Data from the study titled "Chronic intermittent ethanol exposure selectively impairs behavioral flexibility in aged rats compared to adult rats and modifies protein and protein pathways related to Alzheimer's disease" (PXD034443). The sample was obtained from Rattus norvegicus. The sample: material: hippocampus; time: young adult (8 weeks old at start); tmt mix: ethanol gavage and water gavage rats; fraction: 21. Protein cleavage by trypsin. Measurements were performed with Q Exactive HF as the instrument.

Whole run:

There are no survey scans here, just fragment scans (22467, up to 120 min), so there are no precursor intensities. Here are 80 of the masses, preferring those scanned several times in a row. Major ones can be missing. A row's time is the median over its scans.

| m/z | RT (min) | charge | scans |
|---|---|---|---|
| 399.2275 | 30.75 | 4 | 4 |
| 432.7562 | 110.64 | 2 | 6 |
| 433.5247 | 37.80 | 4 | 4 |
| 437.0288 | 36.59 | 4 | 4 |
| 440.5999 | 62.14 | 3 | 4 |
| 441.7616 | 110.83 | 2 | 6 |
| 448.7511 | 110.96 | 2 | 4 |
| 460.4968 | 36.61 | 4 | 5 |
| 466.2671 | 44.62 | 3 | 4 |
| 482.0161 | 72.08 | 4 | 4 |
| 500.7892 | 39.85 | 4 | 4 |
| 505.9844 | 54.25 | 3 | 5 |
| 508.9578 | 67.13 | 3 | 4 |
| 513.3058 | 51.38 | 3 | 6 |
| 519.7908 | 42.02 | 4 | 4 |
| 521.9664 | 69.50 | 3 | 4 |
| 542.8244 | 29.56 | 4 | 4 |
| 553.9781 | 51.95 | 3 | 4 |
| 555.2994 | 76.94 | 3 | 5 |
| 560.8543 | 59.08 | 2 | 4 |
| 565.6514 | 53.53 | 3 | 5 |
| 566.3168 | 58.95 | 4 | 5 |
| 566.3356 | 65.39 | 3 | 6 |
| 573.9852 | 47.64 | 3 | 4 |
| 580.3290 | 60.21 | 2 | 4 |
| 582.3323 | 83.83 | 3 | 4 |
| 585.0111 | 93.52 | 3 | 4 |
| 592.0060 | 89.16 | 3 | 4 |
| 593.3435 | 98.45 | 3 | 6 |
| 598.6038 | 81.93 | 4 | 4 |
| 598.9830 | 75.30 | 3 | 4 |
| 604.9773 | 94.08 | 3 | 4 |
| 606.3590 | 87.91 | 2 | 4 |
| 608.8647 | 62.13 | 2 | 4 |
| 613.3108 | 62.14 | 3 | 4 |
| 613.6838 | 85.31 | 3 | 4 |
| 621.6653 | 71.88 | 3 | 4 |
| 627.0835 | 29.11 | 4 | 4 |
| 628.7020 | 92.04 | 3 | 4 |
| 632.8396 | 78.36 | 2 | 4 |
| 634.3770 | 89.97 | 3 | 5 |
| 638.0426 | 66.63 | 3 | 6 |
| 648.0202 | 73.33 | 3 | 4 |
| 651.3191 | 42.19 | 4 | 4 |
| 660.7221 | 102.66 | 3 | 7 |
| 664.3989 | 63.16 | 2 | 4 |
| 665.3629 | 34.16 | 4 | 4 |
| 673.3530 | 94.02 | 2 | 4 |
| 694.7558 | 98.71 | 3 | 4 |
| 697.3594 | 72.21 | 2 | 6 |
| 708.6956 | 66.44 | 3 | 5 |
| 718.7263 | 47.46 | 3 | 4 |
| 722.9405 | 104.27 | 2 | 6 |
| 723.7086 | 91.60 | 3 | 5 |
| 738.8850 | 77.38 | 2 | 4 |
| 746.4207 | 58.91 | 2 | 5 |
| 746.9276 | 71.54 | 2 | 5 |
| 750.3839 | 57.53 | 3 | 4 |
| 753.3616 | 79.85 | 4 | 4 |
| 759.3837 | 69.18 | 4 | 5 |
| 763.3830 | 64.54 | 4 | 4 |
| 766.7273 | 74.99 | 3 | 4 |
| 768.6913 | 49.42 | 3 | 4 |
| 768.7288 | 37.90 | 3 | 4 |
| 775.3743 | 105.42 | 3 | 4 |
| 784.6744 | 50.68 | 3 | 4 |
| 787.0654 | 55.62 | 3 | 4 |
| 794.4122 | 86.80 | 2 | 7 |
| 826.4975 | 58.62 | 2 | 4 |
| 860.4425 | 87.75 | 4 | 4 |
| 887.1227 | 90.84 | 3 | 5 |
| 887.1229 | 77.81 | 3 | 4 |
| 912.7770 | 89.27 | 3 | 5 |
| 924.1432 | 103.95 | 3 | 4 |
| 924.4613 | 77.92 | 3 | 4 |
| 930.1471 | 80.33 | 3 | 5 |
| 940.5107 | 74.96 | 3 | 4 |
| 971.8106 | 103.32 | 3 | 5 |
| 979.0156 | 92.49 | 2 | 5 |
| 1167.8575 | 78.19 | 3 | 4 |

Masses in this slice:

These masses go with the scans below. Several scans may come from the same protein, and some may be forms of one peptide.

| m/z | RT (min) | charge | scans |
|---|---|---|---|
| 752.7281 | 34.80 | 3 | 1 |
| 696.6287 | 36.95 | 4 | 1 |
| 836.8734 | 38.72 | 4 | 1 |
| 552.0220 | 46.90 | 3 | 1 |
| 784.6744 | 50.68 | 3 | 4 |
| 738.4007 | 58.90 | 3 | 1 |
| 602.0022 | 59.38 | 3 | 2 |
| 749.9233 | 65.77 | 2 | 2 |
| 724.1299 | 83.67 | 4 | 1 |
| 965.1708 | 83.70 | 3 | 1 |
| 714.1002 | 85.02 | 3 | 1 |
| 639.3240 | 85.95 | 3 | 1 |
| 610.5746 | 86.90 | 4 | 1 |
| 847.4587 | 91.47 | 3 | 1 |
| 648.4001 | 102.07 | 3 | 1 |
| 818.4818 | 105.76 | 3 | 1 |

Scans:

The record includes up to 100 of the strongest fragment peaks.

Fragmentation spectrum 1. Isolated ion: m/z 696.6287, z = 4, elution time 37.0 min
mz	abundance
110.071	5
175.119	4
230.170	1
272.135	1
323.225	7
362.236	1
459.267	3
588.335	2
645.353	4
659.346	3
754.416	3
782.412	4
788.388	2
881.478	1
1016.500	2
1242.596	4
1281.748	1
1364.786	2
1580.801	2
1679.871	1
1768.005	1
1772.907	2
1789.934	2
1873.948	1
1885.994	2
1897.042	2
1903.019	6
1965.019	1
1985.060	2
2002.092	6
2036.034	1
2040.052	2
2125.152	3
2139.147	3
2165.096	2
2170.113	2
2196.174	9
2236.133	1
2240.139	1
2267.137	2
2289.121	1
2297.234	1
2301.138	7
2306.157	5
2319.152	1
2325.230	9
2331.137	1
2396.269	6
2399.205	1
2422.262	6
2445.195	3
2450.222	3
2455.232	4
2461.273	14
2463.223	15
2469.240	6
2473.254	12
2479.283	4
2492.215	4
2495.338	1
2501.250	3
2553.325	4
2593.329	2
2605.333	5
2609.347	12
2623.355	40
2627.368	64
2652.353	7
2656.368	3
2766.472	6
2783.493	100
Fragment ions: no ion series assigned
Best hit: unknown

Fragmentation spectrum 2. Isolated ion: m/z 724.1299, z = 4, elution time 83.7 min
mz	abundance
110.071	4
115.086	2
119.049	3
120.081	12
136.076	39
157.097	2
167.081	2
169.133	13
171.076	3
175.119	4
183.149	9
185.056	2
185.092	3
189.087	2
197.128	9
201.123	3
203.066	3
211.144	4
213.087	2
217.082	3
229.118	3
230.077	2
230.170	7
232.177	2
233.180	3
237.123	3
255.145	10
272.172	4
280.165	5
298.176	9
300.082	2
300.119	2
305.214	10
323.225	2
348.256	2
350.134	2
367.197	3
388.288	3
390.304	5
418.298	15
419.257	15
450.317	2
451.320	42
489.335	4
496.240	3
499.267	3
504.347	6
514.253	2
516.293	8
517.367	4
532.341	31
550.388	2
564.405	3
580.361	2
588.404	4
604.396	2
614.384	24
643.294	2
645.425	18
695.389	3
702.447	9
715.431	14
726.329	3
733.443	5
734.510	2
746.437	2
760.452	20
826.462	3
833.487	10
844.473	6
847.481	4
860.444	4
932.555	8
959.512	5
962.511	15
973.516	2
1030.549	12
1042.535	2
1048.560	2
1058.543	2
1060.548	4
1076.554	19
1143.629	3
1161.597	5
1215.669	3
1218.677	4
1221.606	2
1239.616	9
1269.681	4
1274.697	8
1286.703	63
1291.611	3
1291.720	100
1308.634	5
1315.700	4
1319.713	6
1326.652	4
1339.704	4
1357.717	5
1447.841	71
Fragment ions: 136.08 [Imm-Y], 280.17 [internal SPI-H2O], 298.18 [internal SPI], 305.21 [whole tag], 419.26 [b_1], 451.32 [y_1], 504.35 [a_2], 514.25 [internal PVTSE], 532.34 [b_2], 614.38 [y_2], 643.29 [internal PVTSEE], 645.43 [b_3], 715.43 [y_3], 760.45 [b_4], 826.46 [y_4-H2O], 844.47 [y_4], 847.48 [b_5], 962.51 [b_6], 973.52 [y_5], 1042.54 [y_6-H2O], 1048.56 [a_7], 1058.54 [b_7-H2O], 1060.55 [y_6], 1076.55 [b_7], 1161.60 [y_7], 1221.61 [b_8-H2O], 1239.62 [b_8], 1308.63 [b_9-H2O], 1326.65 [b_9], 1339.70 [y_9-H2O], 1357.72 [y_9]
Best hit: (+304.21)-NILDSDNYSPIPVTSEETYK(+304.21)
Assignment confidence: 99%
From: Exocyst complex component (Exoc6b, A0ABK0M2U2)

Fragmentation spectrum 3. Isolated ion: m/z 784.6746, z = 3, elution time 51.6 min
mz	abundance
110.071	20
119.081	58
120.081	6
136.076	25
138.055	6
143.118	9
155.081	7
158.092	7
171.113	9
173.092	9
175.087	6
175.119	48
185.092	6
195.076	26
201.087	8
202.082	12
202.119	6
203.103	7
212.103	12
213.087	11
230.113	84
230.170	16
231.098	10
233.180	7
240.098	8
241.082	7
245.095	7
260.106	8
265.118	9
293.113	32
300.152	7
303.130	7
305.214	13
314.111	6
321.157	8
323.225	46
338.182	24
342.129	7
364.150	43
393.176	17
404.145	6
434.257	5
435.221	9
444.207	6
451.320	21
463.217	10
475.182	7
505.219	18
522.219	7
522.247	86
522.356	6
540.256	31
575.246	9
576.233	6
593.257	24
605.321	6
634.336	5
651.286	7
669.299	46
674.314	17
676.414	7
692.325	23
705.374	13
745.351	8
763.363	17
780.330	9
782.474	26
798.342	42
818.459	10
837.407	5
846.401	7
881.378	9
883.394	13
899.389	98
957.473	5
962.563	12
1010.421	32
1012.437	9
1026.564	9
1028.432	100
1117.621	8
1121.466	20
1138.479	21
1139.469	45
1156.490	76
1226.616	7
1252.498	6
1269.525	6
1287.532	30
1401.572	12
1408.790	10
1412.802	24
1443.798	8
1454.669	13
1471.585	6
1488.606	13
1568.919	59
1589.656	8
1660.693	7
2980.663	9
Fragment ions: 136.08 [Imm-Y], 143.12 [internal AV-CO], 155.08 [internal AT-H2O], 158.09 [y_1-NH3], 171.11 [internal AV], 173.09 [internal AT], 175.12 [y_1], 201.09 [internal EA], 202.08 [internal SN], 202.12 [a_2], 203.10 [internal ET-CO], 212.10 [b_2-H2O], 213.09 [b_2-NH3], 230.11 [b_2], 231.10 [internal ET], 260.11 [internal MQ], 265.12 [internal YE-CO], 293.11 [internal YE], 303.13 [internal TSN], 321.16 [y_2-NH3], 338.18 [y_2], 364.15 [internal YEA], 393.18 [b_3], 463.22 [internal YEAV], 522.22 [b_4], 522.25 [y_3-H2O], 540.26 [y_3], 575.25 [b_5-H2O], 576.23 [b_5-NH3], 593.26 [b_5], 651.29 [y_4-H2O], 669.30 [y_4], 674.31 [b_6-H2O], 692.33 [b_6], 745.35 [b_7-H2O], 763.36 [b_7], 780.33 [y_5-H2O], 798.34 [y_5], 846.40 [b_8-H2O], 881.38 [y_6-H2O], 899.39 [y_6], 1010.42 [y_7-H2O], 1028.43 [y_7], 1138.48 [y_8-H2O], 1139.47 [y_8-NH3], 1156.49 [y_8], 1269.53 [y_9-H2O], 1287.53 [y_9], 1401.57 [y_10], 1471.59 [y_11-NH3], 1488.61 [y_11], 1589.66 [y_12], 1660.69 [y_13]
Best hit: TQYEAVATSNMQETEEW(+15.99)YR
Assignment confidence: 99%
From: Glial fibrillary acidic protein (Gfap, P47819)

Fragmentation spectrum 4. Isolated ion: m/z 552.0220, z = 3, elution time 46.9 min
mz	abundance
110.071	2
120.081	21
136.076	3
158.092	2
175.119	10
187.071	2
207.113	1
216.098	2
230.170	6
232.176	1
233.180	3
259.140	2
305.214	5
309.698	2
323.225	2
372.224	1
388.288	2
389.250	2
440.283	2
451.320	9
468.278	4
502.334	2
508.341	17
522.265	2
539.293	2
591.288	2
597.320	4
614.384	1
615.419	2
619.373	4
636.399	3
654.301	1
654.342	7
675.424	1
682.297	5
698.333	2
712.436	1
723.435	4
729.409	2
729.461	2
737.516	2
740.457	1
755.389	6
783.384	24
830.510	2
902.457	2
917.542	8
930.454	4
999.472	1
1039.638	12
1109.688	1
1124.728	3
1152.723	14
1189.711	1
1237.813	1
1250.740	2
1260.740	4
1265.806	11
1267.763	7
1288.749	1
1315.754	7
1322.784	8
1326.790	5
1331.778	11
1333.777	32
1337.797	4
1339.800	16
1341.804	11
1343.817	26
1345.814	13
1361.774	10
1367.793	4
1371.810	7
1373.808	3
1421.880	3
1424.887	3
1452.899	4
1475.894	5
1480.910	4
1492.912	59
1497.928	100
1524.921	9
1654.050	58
Fragment ions: 158.09 [y_1-NH3], 175.12 [y_1], 259.14 [y_2-NH3], 305.21 [whole tag], 372.22 [y_3-NH3], 389.25 [y_3], 502.33 [y_4], 615.42 [y_5], 712.44 [y_6-NH3], 729.46 [y_6], 737.52 [b_1], 830.51 [y_7], 917.54 [y_8], 1039.64 [b_4], 1124.73 [a_5], 1152.72 [b_5], 1237.81 [a_6], 1265.81 [b_6], 1654.05 [p]
Best hit: (+304.21)-K(+304.21)STNLLLTR
Assignment confidence: 90%
From: Exocyst complex component (Exoc6b, A0ABK0M2U2)
Apparently also in the isolation window: (+304.21)-YEGEFSQGK(+304.21) (3+), giving 451.32 [y_1], 508.34 [y_2], 597.32 [b_2], 636.40 [y_3], 654.34 [b_3], 723.44 [y_4], 783.38 [b_4], 930.45 [b_5]

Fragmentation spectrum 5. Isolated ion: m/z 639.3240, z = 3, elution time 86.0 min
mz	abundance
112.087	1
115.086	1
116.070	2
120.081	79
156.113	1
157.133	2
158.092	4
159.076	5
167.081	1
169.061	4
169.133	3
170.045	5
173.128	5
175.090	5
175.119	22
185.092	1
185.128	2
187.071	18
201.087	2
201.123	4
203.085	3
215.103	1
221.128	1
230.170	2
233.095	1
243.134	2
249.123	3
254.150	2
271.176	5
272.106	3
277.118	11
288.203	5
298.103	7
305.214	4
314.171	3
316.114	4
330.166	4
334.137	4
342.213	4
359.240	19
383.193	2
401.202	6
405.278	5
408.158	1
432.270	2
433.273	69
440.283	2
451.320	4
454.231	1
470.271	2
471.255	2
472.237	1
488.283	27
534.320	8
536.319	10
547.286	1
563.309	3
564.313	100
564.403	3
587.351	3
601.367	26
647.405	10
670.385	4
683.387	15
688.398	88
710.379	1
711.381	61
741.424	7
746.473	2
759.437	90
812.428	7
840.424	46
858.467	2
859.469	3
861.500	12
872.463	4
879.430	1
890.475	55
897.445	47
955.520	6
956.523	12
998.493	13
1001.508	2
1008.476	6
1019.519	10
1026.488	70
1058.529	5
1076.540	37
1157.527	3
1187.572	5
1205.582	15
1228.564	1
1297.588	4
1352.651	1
Fragment ions: 112.09 [Imm-R-NH3], 120.08 [Imm-F], 157.13 [internal AL-CO], 158.09 [y_1-NH3], 159.08 [internal AS], 169.06 [internal EG-H2O], 173.13 [internal SL-CO], 175.09 [internal MA-CO], 175.12 [y_1], 185.13 [internal AL], 187.07 [internal EG], 201.09 [internal EA], 201.12 [internal SL], 203.09 [internal MA], 243.13 [internal LE], 249.12 [internal FE-CO], 271.18 [y_2-NH3], 277.12 [internal FE], 288.20 [y_2], 298.10 [internal EGE-H2O], 305.21 [whole tag], 314.17 [internal LEA], 316.11 [internal EGE], 330.17 [internal SLE], 334.14 [internal FEG], 342.21 [y_3-NH3], 359.24 [y_3], 401.20 [internal ASLE], 405.28 [a_1], 408.16 [internal MFE], 433.27 [b_1], 470.27 [y_4-H2O], 471.26 [y_4-NH3], 488.28 [y_4], 536.32 [a_2], 547.29 [b_2-NH3], 564.31 [b_2], 601.37 [y_5], 670.39 [y_6-H2O], 683.39 [a_3], 688.40 [y_6], 711.38 [b_3], 741.42 [y_7-H2O], 759.44 [y_7], 812.43 [a_4], 840.42 [b_4], 872.46 [y_8-H2O], 879.43 [b_5-H2O], 890.48 [y_8], 897.45 [b_5], 998.49 [a_6], 1001.51 [y_9-H2O], 1008.48 [b_6-H2O], 1019.52 [y_9], 1026.49 [b_6], 1058.53 [y_10-H2O], 1076.54 [y_10], 1157.53 [b_7], 1187.57 [y_11-H2O], 1205.58 [y_11], 1228.56 [b_8], 1297.59 [b_9-H2O], 1352.65 [y_12]
Best hit: (+304.21)-QMFEGEMASLEALR
Assignment confidence: 99%
From: protein-ribulosamine 3-kinase (Fn3k, D3ZZU8)
Apparently also in the isolation window: (+304.21)-TGAIVDVPVGDELLGR (3+), giving 534.32 [b_3], 587.35 [y_5], 647.41 [b_4], 746.47 [b_5], 858.47 [y_8], 861.50 [b_6], 955.52 [y_9]

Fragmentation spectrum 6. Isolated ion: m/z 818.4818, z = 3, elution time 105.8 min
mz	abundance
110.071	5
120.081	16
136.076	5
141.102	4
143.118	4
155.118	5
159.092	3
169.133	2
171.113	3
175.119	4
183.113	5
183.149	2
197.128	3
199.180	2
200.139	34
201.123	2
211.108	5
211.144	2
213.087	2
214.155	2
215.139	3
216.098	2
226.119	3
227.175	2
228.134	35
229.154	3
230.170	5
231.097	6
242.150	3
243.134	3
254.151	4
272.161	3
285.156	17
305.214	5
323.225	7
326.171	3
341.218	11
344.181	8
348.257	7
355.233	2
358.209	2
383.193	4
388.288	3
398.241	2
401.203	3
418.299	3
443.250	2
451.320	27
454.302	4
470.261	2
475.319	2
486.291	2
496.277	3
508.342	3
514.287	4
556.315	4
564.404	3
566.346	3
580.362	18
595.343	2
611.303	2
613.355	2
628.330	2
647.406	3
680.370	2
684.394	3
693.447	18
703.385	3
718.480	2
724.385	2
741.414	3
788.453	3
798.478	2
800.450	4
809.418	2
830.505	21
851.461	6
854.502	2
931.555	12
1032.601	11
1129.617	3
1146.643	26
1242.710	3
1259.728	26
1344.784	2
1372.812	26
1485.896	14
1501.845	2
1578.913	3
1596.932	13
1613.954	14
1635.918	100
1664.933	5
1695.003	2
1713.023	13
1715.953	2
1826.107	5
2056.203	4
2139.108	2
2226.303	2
Fragment ions: 110.07 [Imm-H], 143.12 [internal IG-CO], 171.11 [internal IG], 197.13 [internal LT-H2O], 199.18 [internal II-CO], 200.14 [a_2], 211.11 [b_2-NH3], 213.09 [internal TE-H2O], 214.16 [internal QI-CO], 215.14 [internal LT], 216.10 [internal NT], 227.18 [internal II], 228.13 [b_2], 231.10 [internal TE], 242.15 [internal QI], 243.13 [internal EL], 254.15 [internal GLT-H2O], 272.16 [internal GLT], 285.16 [b_3], 305.21 [whole tag], 326.17 [internal LTE-H2O], 341.22 [internal LVQ], 344.18 [internal LTE], 355.23 [internal QII], 398.24 [b_4], 401.20 [internal GLTE], 443.25 [internal TELV], 451.32 [y_1], 454.30 [internal LVQI], 470.26 [internal ELVQ], 580.36 [y_2], 611.30 [b_6-NH3], 628.33 [b_6], 693.45 [y_3], 724.39 [b_7-NH3], 741.41 [b_7], 798.48 [y_11-H2O++], 830.51 [y_4], 931.56 [y_5], 1032.60 [y_6], 1129.62 [y_7-NH3], 1146.64 [y_7], 1242.71 [y_8-NH3], 1259.73 [y_8], 1372.81 [y_9], 1485.90 [y_10], 1596.93 [y_11-NH3], 1613.95 [y_11], 1695.00 [y_12-H2O], 1713.02 [y_12], 1826.11 [y_13], 2056.20 [y_15], 2226.30 [y_17]
Best hit: NIGLTELVQIIINTTHLEK(+304.21)
Assignment confidence: 99%
From: Exocyst complex component (Exoc6b, A0ABK0M2U2)

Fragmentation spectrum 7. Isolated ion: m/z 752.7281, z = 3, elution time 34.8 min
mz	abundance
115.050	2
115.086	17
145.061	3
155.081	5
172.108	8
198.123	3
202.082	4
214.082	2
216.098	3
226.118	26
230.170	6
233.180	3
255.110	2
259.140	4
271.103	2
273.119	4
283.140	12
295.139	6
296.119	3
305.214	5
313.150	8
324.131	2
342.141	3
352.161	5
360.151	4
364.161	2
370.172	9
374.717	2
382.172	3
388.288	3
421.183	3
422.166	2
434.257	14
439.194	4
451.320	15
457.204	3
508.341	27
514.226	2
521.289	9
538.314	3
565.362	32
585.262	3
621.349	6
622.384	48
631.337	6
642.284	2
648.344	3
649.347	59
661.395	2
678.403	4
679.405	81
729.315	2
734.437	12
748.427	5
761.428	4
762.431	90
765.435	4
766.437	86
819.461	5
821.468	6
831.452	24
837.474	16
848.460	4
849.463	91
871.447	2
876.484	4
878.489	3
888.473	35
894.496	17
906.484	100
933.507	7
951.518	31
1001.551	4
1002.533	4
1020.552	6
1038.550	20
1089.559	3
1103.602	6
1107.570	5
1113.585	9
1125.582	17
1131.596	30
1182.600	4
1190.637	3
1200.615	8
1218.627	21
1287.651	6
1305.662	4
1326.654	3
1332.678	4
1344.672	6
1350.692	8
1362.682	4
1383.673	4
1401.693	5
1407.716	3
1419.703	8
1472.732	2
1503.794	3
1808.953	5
Fragment ions: 115.05 [internal GG], 145.06 [internal SG], 155.08 [internal GP], 198.12 [internal PQ-CO], 202.08 [internal SGG], 216.10 [internal SQ], 226.12 [internal PQ], 273.12 [internal SGGA], 283.14 [internal GPQ], 295.14 [internal PQS-H2O], 305.21 [whole tag], 313.15 [internal PQS], 360.15 [internal QSSG], 370.17 [internal SGPQ], 374.72 [y_6-H2O++], 434.26 [b_1], 451.32 [y_1], 457.20 [internal PQSSG], 508.34 [y_2], 514.23 [internal PQSSGG], 521.29 [b_2], 565.36 [y_3], 621.35 [a_3], 622.38 [y_4], 631.34 [b_3-H2O], 649.35 [b_3], 679.41 [y_5], 734.44 [a_4], 748.43 [y_6-H2O], 762.43 [b_4], 766.44 [y_6], 819.46 [y_7-H2O], 821.47 [a_5], 831.45 [b_5-H2O], 837.47 [y_7], 849.46 [b_5], 876.48 [y_8-H2O], 878.49 [a_6], 888.47 [b_6-H2O], 894.50 [y_8], 906.48 [b_6], 933.51 [y_9-H2O], 951.52 [y_9], 1038.55 [y_10], 1103.60 [a_8], 1107.57 [y_11-H2O], 1113.59 [b_8-H2O], 1125.58 [y_11], 1131.60 [b_8], 1190.64 [a_9], 1200.62 [b_9-H2O], 1218.63 [b_9], 1287.65 [b_10-H2O], 1305.66 [b_10], 1332.68 [y_13-H2O], 1344.67 [b_11-H2O], 1350.69 [y_13], 1362.68 [b_11], 1401.69 [b_12-H2O], 1407.72 [y_14], 1419.70 [b_12], 1472.73 [b_13-H2O]
Best hit: (+304.21)-ESQLSGPQSSGGASGGGGK(+304.21)
Assignment confidence: 99%
From: AFG3 like matrix AAA peptidase subunit 2 (Afg3l2, F1LN92)

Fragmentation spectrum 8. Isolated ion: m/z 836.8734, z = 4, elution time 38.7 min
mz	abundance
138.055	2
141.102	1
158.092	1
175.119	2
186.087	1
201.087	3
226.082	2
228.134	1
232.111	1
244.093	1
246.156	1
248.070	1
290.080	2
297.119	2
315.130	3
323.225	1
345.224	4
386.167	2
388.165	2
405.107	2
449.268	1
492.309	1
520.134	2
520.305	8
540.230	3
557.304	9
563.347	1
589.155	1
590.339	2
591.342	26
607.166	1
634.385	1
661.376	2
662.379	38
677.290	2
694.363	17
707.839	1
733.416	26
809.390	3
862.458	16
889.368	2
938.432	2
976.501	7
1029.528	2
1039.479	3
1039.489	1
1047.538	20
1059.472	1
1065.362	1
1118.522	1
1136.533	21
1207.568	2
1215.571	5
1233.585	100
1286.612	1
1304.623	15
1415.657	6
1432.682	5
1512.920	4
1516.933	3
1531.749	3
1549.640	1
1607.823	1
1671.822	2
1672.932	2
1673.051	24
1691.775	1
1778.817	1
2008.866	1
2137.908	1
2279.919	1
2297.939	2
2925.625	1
Fragment ions: 158.09 [y_1-NH3], 175.12 [y_1], 186.09 [internal NA], 201.09 [internal AE], 226.08 [internal EN-H2O], 228.13 [internal VQ], 244.09 [internal EN], 246.16 [y_2], 248.07 [internal SC(+57.02)], 290.08 [internal C(+57.02)E], 297.12 [internal AEN-H2O], 315.13 [internal AEN], 345.22 [y_3], 386.17 [internal AAEN], 388.17 [internal C(+57.02)VQ], 405.11 [internal C(+57.02)ED], 449.27 [b_2], 492.31 [a_3], 520.13 [internal C(+57.02)EDD], 520.31 [b_3], 540.23 [internal PPTED], 557.30 [y_5], 563.35 [a_4], 591.34 [b_4], 634.39 [a_5], 662.38 [b_5], 677.29 [internal PPTEDH], 694.36 [y_6], 707.84 [y_13-H2O++], 733.42 [b_6], 809.39 [y_7], 862.46 [b_7], 938.43 [y_8], 976.50 [b_8], 1029.53 [b_9-H2O], 1039.48 [y_9], 1047.54 [b_9], 1118.52 [y_10-H2O], 1136.53 [y_10], 1207.57 [b_10], 1215.57 [y_11-H2O], 1233.59 [y_11], 1286.61 [y_12-H2O], 1304.62 [y_12], 1415.66 [y_13-NH3], 1432.68 [y_13], 1531.75 [y_14], 1549.64 [b_13-NH3], 1691.78 [y_15], 1778.82 [y_16], 2008.87 [y_18], 2137.91 [y_19], 2279.92 [y_20-H2O], 2297.94 [y_20]
Best hit: (+304.21)-SGAAAAENAC(+57.02)EDDSC(+57.02)VQAPPTEDHPDVAR
Assignment confidence: 99%
From: Consortin, connexin sorting protein (Cnst, A0A8I5ZKG8)

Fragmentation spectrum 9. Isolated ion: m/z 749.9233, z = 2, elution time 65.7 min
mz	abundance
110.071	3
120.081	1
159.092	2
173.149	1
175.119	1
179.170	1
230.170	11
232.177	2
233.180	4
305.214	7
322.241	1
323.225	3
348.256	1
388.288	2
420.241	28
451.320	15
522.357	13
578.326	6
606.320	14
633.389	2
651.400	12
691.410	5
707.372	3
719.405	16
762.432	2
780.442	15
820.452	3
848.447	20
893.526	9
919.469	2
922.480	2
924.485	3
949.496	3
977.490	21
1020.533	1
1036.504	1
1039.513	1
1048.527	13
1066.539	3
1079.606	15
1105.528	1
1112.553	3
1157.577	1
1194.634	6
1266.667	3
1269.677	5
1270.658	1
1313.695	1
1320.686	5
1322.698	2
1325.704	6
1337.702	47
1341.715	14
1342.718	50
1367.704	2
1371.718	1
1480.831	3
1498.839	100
Fragment ions: 159.09 [Imm-W], 305.21 [whole tag], 420.24 [b_1], 451.32 [y_1], 522.36 [y_2], 578.33 [a_2], 606.32 [b_2], 633.39 [y_3-H2O], 651.40 [y_3], 691.41 [a_3], 719.41 [b_3], 762.43 [y_4-H2O], 780.44 [y_4], 820.45 [a_4], 848.45 [b_4], 893.53 [y_5], 949.50 [a_5], 977.49 [b_5], 1020.53 [a_6], 1048.53 [b_6], 1079.61 [y_6], 1498.84 [p]
Best hit: (+304.21)-DWLEEAK(+304.21)
Assignment confidence: 99%
From: small monomeric GTPase (Rab39a, D3ZZP2)

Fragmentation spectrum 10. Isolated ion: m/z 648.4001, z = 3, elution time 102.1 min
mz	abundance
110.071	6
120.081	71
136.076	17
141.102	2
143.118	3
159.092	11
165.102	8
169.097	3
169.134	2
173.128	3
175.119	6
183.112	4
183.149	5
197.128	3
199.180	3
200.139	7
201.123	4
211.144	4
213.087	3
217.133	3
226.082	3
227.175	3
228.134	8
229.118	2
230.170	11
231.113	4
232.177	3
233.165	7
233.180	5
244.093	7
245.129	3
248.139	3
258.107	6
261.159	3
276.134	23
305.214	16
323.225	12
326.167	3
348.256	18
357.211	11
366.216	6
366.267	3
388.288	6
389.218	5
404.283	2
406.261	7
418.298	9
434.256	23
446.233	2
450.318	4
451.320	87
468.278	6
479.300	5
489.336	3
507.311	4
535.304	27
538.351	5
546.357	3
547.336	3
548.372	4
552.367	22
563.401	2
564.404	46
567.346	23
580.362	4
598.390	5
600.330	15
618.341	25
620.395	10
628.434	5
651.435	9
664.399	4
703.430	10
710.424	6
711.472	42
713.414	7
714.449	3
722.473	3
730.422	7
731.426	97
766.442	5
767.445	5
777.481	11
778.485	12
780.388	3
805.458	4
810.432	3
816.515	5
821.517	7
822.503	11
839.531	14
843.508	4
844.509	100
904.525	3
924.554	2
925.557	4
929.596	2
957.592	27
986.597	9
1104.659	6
Fragment ions: 120.08 [Imm-F], 173.13 [internal SI-CO], 183.11 [internal SI-H2O], 199.18 [internal IL-CO], 201.12 [internal SI], 227.18 [internal IL], 233.17 [internal LF-CO], 248.14 [internal FQ-CO], 261.16 [internal LF], 276.13 [internal FQ], 305.21 [whole tag], 389.22 [internal LFQ], 406.26 [a_1], 434.26 [b_1], 451.32 [y_1], 564.40 [y_2], 600.33 [b_3-H2O], 618.34 [b_3], 703.43 [a_4], 711.47 [y_3], 713.41 [b_4-H2O], 731.43 [b_4], 816.52 [a_5], 821.52 [y_4-H2O], 822.50 [y_4-NH3], 839.53 [y_4], 844.51 [b_5], 929.60 [a_6], 957.59 [b_6], 986.60 [y_5], 1104.66 [b_7]
Best hit: (+304.21)-EPSILLFQFIK(+304.21)
Assignment confidence: 99%
From: Protein RIC1 homolog (Ric1, A0ABK0L4L7)

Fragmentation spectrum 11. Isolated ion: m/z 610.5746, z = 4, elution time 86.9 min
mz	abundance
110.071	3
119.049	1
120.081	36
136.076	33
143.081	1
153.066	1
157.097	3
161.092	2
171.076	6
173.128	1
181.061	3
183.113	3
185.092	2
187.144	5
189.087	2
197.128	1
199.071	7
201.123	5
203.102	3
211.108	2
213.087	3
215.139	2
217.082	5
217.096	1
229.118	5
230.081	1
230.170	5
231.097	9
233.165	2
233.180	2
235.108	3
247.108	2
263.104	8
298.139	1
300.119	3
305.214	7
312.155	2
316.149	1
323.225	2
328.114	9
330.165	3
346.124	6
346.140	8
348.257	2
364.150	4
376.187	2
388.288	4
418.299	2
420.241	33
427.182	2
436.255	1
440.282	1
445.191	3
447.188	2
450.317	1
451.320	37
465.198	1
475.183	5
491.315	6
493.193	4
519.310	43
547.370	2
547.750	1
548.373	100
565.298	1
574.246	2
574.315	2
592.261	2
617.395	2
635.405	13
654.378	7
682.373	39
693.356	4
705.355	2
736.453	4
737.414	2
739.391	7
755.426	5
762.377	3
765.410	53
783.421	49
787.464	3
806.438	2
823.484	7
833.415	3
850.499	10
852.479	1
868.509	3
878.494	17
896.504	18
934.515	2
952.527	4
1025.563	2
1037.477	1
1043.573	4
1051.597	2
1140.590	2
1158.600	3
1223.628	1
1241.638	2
Fragment ions: 120.08 [Imm-F], 136.08 [Imm-Y], 157.10 [internal SP-CO], 161.09 [internal ST-CO], 171.08 [internal ST-H2O], 185.09 [internal SP], 187.14 [internal TI-CO], 189.09 [internal ST], 197.13 [internal TI-H2O], 199.07 [internal DT-H2O], 201.12 [internal EV-CO], 203.10 [internal TE-CO], 211.11 [internal EV-H2O], 213.09 [internal TE-H2O], 215.14 [internal TI], 217.08 [internal DT], 229.12 [internal EV], 231.10 [internal TE], 235.11 [internal FD-CO], 263.10 [internal FD], 298.14 [internal VES-H2O], 305.21 [whole tag], 312.16 [internal TEV-H2O], 316.15 [internal VES], 328.11 [internal DTE-H2O], 330.17 [internal TEV], 346.12 [internal DTE], 346.14 [internal FDT-H2O], 364.15 [internal FDT], 376.19 [internal IFD], 420.24 [b_1], 445.19 [internal DTEV], 451.32 [y_1], 491.32 [a_2], 493.19 [internal FDTE], 519.31 [b_2], 548.37 [y_2], 617.40 [y_3-H2O], 635.41 [y_3], 654.38 [a_3], 682.37 [b_3], 736.45 [y_4], 755.43 [a_4], 765.41 [b_4-H2O], 783.42 [b_4], 823.48 [y_5], 868.51 [a_5], 878.49 [b_5-H2O], 896.50 [b_5], 934.52 [y_6-H2O], 952.53 [y_6], 1025.56 [b_6-H2O], 1043.57 [b_6], 1051.60 [y_7], 1140.59 [b_7-H2O], 1158.60 [b_7], 1241.64 [b_8-H2O]
Best hit: (+304.21)-DVYTIFDTEVESTSPK(+304.21)
Assignment confidence: 99%
From: Exocyst complex component (Exoc6b, A0ABK0M2U2)

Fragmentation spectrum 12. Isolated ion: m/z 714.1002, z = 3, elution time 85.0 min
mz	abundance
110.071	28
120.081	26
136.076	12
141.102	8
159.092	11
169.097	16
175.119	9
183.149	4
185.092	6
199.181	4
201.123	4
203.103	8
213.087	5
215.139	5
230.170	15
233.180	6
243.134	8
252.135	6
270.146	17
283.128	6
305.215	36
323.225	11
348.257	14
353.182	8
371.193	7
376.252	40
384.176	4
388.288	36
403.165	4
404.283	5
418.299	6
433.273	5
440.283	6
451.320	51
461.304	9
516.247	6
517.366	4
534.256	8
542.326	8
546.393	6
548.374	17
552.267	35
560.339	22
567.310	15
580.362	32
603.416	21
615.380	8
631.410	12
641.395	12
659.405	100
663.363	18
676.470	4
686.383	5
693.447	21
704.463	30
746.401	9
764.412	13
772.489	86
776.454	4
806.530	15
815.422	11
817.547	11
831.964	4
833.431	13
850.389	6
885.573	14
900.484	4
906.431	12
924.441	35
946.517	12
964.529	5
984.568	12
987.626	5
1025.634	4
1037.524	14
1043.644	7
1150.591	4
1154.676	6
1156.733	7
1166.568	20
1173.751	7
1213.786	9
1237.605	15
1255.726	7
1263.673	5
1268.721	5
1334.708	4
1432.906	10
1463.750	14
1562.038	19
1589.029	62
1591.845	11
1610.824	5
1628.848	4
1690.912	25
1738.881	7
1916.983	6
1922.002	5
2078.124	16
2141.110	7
Fragment ions: 136.08 [Imm-Y], 252.14 [internal PAT-H2O], 270.15 [internal PAT], 283.13 [y_2], 305.22 [whole tag], 348.26 [a_1], 371.19 [internal PATT], 376.25 [b_1], 384.18 [y_3], 534.26 [y_5-H2O], 542.33 [b_3-H2O], 552.27 [y_5], 560.34 [b_3], 603.42 [internal GLK(+304.21)], 631.41 [a_4], 641.40 [b_4-H2O], 659.41 [b_4], 704.46 [internal TGLK(+304.21)], 772.49 [b_5], 885.57 [b_6], 984.57 [y_6], 1025.63 [b_8-H2O], 1043.64 [b_8], 1154.68 [y_8], 1156.73 [b_9], 1255.73 [y_9], 1589.03 [b_10]
Best hit: (+304.21)-APSVIITGLK(+304.21)PATTY
Assignment confidence: 99%
From: Ephrin type-A receptor 6 (Epha6, P54758)

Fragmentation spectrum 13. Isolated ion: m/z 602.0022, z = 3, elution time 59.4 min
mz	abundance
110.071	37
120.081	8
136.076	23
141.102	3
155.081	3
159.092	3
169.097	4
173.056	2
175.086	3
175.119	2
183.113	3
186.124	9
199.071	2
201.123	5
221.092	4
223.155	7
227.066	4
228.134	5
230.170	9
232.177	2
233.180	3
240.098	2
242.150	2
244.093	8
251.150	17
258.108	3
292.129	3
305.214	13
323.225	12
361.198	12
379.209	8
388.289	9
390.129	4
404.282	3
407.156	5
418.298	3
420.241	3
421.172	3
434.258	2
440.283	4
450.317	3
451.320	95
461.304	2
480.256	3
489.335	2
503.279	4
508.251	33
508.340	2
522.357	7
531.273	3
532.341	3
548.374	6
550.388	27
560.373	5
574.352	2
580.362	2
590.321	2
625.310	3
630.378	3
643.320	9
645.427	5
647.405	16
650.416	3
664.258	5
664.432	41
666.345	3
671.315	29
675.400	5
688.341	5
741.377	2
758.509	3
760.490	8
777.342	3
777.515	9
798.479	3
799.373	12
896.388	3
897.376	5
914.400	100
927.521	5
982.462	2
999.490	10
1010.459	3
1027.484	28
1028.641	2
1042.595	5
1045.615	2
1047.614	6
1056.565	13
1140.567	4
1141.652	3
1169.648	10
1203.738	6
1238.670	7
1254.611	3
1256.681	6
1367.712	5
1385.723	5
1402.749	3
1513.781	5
Fragment ions: 110.07 [Imm-H], 136.08 [Imm-Y], 223.16 [a_2], 228.13 [internal LN], 240.10 [internal QE-H2O], 242.15 [internal LQ], 244.09 [internal QD], 251.15 [b_2], 258.11 [internal QE], 292.13 [internal YQ], 305.21 [whole tag], 361.20 [b_3-H2O], 379.21 [b_3], 407.16 [internal YQD], 421.17 [internal QEY], 451.32 [y_1], 480.26 [a_4], 508.25 [b_4], 550.39 [y_2], 643.32 [a_5], 647.41 [y_3-NH3], 664.43 [y_3], 671.32 [b_5], 760.49 [y_4-NH3], 777.52 [y_4], 799.37 [b_6], 896.39 [b_7-H2O], 897.38 [b_7-NH3], 914.40 [b_7], 999.49 [a_8], 1010.46 [b_8-NH3], 1027.48 [b_8], 1140.57 [b_9], 1254.61 [b_10]
Best hit: HLQEYQDLLNVK(+304.21)
Assignment confidence: 99%
From: Glial fibrillary acidic protein (Gfap, P47819)

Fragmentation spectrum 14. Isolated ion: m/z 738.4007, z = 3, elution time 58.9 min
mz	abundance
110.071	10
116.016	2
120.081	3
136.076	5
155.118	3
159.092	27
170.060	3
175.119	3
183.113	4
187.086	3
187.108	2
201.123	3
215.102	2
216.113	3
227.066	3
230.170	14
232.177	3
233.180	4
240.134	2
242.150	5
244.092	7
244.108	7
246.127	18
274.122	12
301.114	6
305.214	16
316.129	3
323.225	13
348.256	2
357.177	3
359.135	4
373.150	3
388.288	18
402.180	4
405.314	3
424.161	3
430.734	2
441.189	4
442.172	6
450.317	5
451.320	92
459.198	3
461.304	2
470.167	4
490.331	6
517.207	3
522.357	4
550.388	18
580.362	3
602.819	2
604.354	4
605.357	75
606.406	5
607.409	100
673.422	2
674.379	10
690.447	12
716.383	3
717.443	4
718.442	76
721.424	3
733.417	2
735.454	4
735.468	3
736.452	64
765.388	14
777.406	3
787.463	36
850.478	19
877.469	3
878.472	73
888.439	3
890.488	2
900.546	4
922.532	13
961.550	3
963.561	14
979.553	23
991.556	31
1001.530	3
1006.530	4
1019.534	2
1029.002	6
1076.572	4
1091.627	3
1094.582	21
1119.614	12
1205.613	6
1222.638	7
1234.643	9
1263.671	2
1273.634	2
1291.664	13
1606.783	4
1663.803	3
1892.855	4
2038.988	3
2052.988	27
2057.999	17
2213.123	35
Fragment ions: 159.09 [Imm-W], 216.11 [internal GW-CO], 242.15 [internal IQ], 244.09 [internal QD], 244.11 [internal GW], 246.13 [internal IC(+57.02)-CO], 274.12 [internal IC(+57.02)], 301.11 [internal QDG], 305.21 [whole tag], 316.13 [internal WE], 357.18 [internal IQD], 359.14 [internal DGW], 373.15 [internal GWE], 402.18 [internal C(+57.02)IQ], 405.31 [a_1], 430.73 [b_5-H2O++], 451.32 [y_1], 490.33 [b_2], 517.21 [internal C(+57.02)IQD], 550.39 [y_2], 602.82 [y_8-H2O++], 605.36 [b_3], 607.41 [y_3], 690.45 [a_4], 718.44 [b_4], 736.45 [y_4], 850.48 [a_5], 878.47 [b_5], 922.53 [y_5], 961.55 [y_6-H2O], 963.56 [a_6], 979.55 [y_6], 991.56 [b_6], 1076.57 [y_7-H2O], 1091.63 [a_7], 1094.58 [y_7], 1119.61 [b_7], 1205.61 [y_8-NH3], 1222.64 [y_8], 1234.64 [b_8], 1263.67 [a_9], 1291.66 [b_9], 1606.78 [b_11], 1663.80 [b_12]
Best hit: K(+304.21)GDIC(+57.02)IQDGWEGVK(+304.21)
Assignment confidence: 98%
From: small monomeric GTPase (Rab39a, D3ZZP2)

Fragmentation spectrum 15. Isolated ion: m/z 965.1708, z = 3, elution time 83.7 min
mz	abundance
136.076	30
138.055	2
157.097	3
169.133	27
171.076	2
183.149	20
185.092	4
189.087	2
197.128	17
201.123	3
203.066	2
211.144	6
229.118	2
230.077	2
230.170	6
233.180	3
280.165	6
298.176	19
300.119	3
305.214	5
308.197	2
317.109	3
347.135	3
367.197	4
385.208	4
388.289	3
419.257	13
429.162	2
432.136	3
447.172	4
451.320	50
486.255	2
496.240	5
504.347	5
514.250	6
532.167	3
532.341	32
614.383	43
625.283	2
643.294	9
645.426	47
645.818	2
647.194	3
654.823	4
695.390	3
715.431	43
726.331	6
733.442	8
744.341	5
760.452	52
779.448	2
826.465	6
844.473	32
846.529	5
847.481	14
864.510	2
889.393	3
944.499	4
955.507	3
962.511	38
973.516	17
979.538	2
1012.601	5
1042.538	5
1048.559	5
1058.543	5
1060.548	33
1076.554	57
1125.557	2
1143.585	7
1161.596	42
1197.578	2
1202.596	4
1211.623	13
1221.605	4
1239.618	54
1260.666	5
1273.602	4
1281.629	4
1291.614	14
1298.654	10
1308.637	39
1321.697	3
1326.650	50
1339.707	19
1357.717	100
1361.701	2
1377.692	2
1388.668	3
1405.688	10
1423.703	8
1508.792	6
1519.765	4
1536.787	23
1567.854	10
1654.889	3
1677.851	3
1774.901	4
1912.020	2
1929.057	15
Same neutral mass as scan 2, at another charge and at about the same time. Shared peaks include scan 2's y_1, y_2, y_3, y_4, y_5, y_6, y_7 and y_9.
Fragment ions: 136.08 [Imm-Y], 157.10 [internal SP-CO], 169.13 [internal PV-CO], 171.08 [internal TS-H2O], 183.15 [internal PI-CO], 185.09 [internal SP], 189.09 [internal TS], 197.13 [internal PV], 201.12 [internal VT], 203.07 [internal DS], 211.14 [internal PI], 229.12 [internal LD], 230.08 [internal DN], 280.17 [internal SPI-H2O], 298.18 [internal SPI], 305.21 [whole tag], 308.20 [internal PIP], 317.11 [internal SDN], 385.21 [internal PVTS], 419.26 [b_1], 432.14 [internal DSDN], 447.17 [internal TSEE], 451.32 [y_1], 504.35 [a_2], 514.25 [internal PVTSE], 532.34 [b_2], 614.38 [y_2], 643.29 [internal PVTSEE], 645.43 [b_3], 715.43 [y_3], 760.45 [b_4], 826.47 [y_4-H2O], 844.47 [y_4], 847.48 [b_5], 944.50 [b_6-H2O], 955.51 [y_5-H2O], 962.51 [b_6], 973.52 [y_5], 1042.54 [y_6-H2O], 1048.56 [a_7], 1058.54 [b_7-H2O], 1060.55 [y_6], 1076.55 [b_7], 1143.59 [y_7-H2O], 1161.60 [y_7], 1211.62 [a_8], 1221.61 [b_8-H2O], 1239.62 [b_8], 1260.67 [y_8], 1298.65 [a_9], 1308.64 [b_9-H2O], 1326.65 [b_9], 1339.71 [y_9-H2O], 1357.72 [y_9], 1405.69 [b_10-H2O], 1423.70 [b_10], 1508.79 [a_11], 1519.77 [b_11-NH3], 1536.79 [b_11], 1567.85 [y_11], 1654.89 [y_12]
Best hit: (+304.21)-NILDSDNYSPIPVTSEETYK(+304.21)
Assignment confidence: 99%
From: Exocyst complex component (Exoc6b, A0ABK0M2U2)

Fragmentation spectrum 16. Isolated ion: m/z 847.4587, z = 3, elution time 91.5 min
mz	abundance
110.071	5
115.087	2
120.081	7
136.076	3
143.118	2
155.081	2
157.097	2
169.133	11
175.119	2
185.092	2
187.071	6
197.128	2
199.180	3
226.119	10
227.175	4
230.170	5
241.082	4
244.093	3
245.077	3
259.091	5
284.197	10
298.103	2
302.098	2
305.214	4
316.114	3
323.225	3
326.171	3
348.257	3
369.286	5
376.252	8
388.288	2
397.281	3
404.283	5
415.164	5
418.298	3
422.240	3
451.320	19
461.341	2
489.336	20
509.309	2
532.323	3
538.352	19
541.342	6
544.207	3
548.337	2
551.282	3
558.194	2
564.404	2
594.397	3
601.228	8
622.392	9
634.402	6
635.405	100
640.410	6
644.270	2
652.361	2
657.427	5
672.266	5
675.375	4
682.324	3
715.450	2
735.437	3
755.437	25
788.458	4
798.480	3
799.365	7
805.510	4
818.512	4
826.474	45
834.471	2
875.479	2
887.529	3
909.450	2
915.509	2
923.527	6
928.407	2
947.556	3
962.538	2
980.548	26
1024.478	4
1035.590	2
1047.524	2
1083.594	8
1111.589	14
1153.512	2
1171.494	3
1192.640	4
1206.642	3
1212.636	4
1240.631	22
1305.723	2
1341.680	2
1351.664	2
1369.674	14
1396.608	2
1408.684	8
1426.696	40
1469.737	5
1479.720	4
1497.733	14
Fragment ions: 199.18 [a_2], 227.18 [b_2], 244.09 [internal GEG], 284.20 [b_3], 298.10 [internal EGE-H2O], 302.10 [internal DEG], 305.21 [whole tag], 316.11 [internal EGE], 326.17 [internal PVE], 369.29 [a_4], 397.28 [b_4], 422.24 [internal PQPV], 451.32 [y_1], 538.35 [y_2], 551.28 [internal PQPVE], 594.40 [a_6], 622.39 [b_6], 635.41 [y_3], 682.32 [internal PQPVEM], 805.51 [y_5], 818.51 [b_8], 947.56 [b_9], 1192.64 [b_12], 1305.72 [b_13]
Best hit: LLGLPQPVEMGGLDEGEGLPSK(+304.21)
Assignment confidence: 99%
From: protein-tyrosine-phosphatase (Ptpn5, A0A0G2QC31)

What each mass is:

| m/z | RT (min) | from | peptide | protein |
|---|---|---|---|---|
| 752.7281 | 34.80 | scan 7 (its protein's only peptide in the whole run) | (+304.21)-ESQLSGPQSSGGASGGGGK(+304.21) | Afg3l2 (rests on one peptide) |
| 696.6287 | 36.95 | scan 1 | unassigned | - |
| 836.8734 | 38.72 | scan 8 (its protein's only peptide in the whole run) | (+304.21)-SGAAAAENAC(+57.02)EDDSC(+57.02)VQAPPTEDHPDVAR | Cnst (rests on one peptide) |
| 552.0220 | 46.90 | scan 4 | (+304.21)-K(+304.21)STNLLLTR | Exoc6b |
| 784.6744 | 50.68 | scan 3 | TQYEAVATSNMQETEEW(+15.99)YR | Gfap |
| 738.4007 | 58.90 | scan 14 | K(+304.21)GDIC(+57.02)IQDGWEGVK(+304.21) | Rab39a |
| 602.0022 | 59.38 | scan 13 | HLQEYQDLLNVK(+304.21) | Gfap |
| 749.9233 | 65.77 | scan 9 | (+304.21)-DWLEEAK(+304.21) | Rab39a |
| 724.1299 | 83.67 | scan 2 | (+304.21)-NILDSDNYSPIPVTSEETYK(+304.21) | Exoc6b |
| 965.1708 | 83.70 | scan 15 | (+304.21)-NILDSDNYSPIPVTSEETYK(+304.21) | Exoc6b |
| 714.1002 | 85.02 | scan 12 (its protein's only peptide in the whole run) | (+304.21)-APSVIITGLK(+304.21)PATTY | Epha6 (rests on one peptide) |
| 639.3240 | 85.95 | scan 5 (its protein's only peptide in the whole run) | (+304.21)-QMFEGEMASLEALR | Fn3k (rests on one peptide) |
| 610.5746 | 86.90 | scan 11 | (+304.21)-DVYTIFDTEVESTSPK(+304.21) | Exoc6b |
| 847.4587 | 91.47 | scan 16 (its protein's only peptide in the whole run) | LLGLPQPVEMGGLDEGEGLPSK(+304.21) | Ptpn5 (rests on one peptide) |
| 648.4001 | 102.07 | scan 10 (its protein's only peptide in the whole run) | (+304.21)-EPSILLFQFIK(+304.21) | Ric1 (rests on one peptide) |
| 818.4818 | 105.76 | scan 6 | NIGLTELVQIIINTTHLEK(+304.21) | Exoc6b |

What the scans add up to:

- Scans 2, 4, 6, 11 and 15: 4 peptides of Exocyst complex component (Exoc6b, A0ABK0M2U2). These scans cover residues 248-263, 446-465, 527-535 and 549-567 of its 814 residues.
- Scans 3 and 13: 2 peptides of Glial fibrillary acidic protein (Gfap, P47819). These scans cover residues 238-256 and 343-354 of its 430 residues.
- Scans 9 and 14: 2 peptides of small monomeric GTPase (Rab39a, D3ZZP2). These scans cover residues 106-112 and 181-194 of its 217 residues.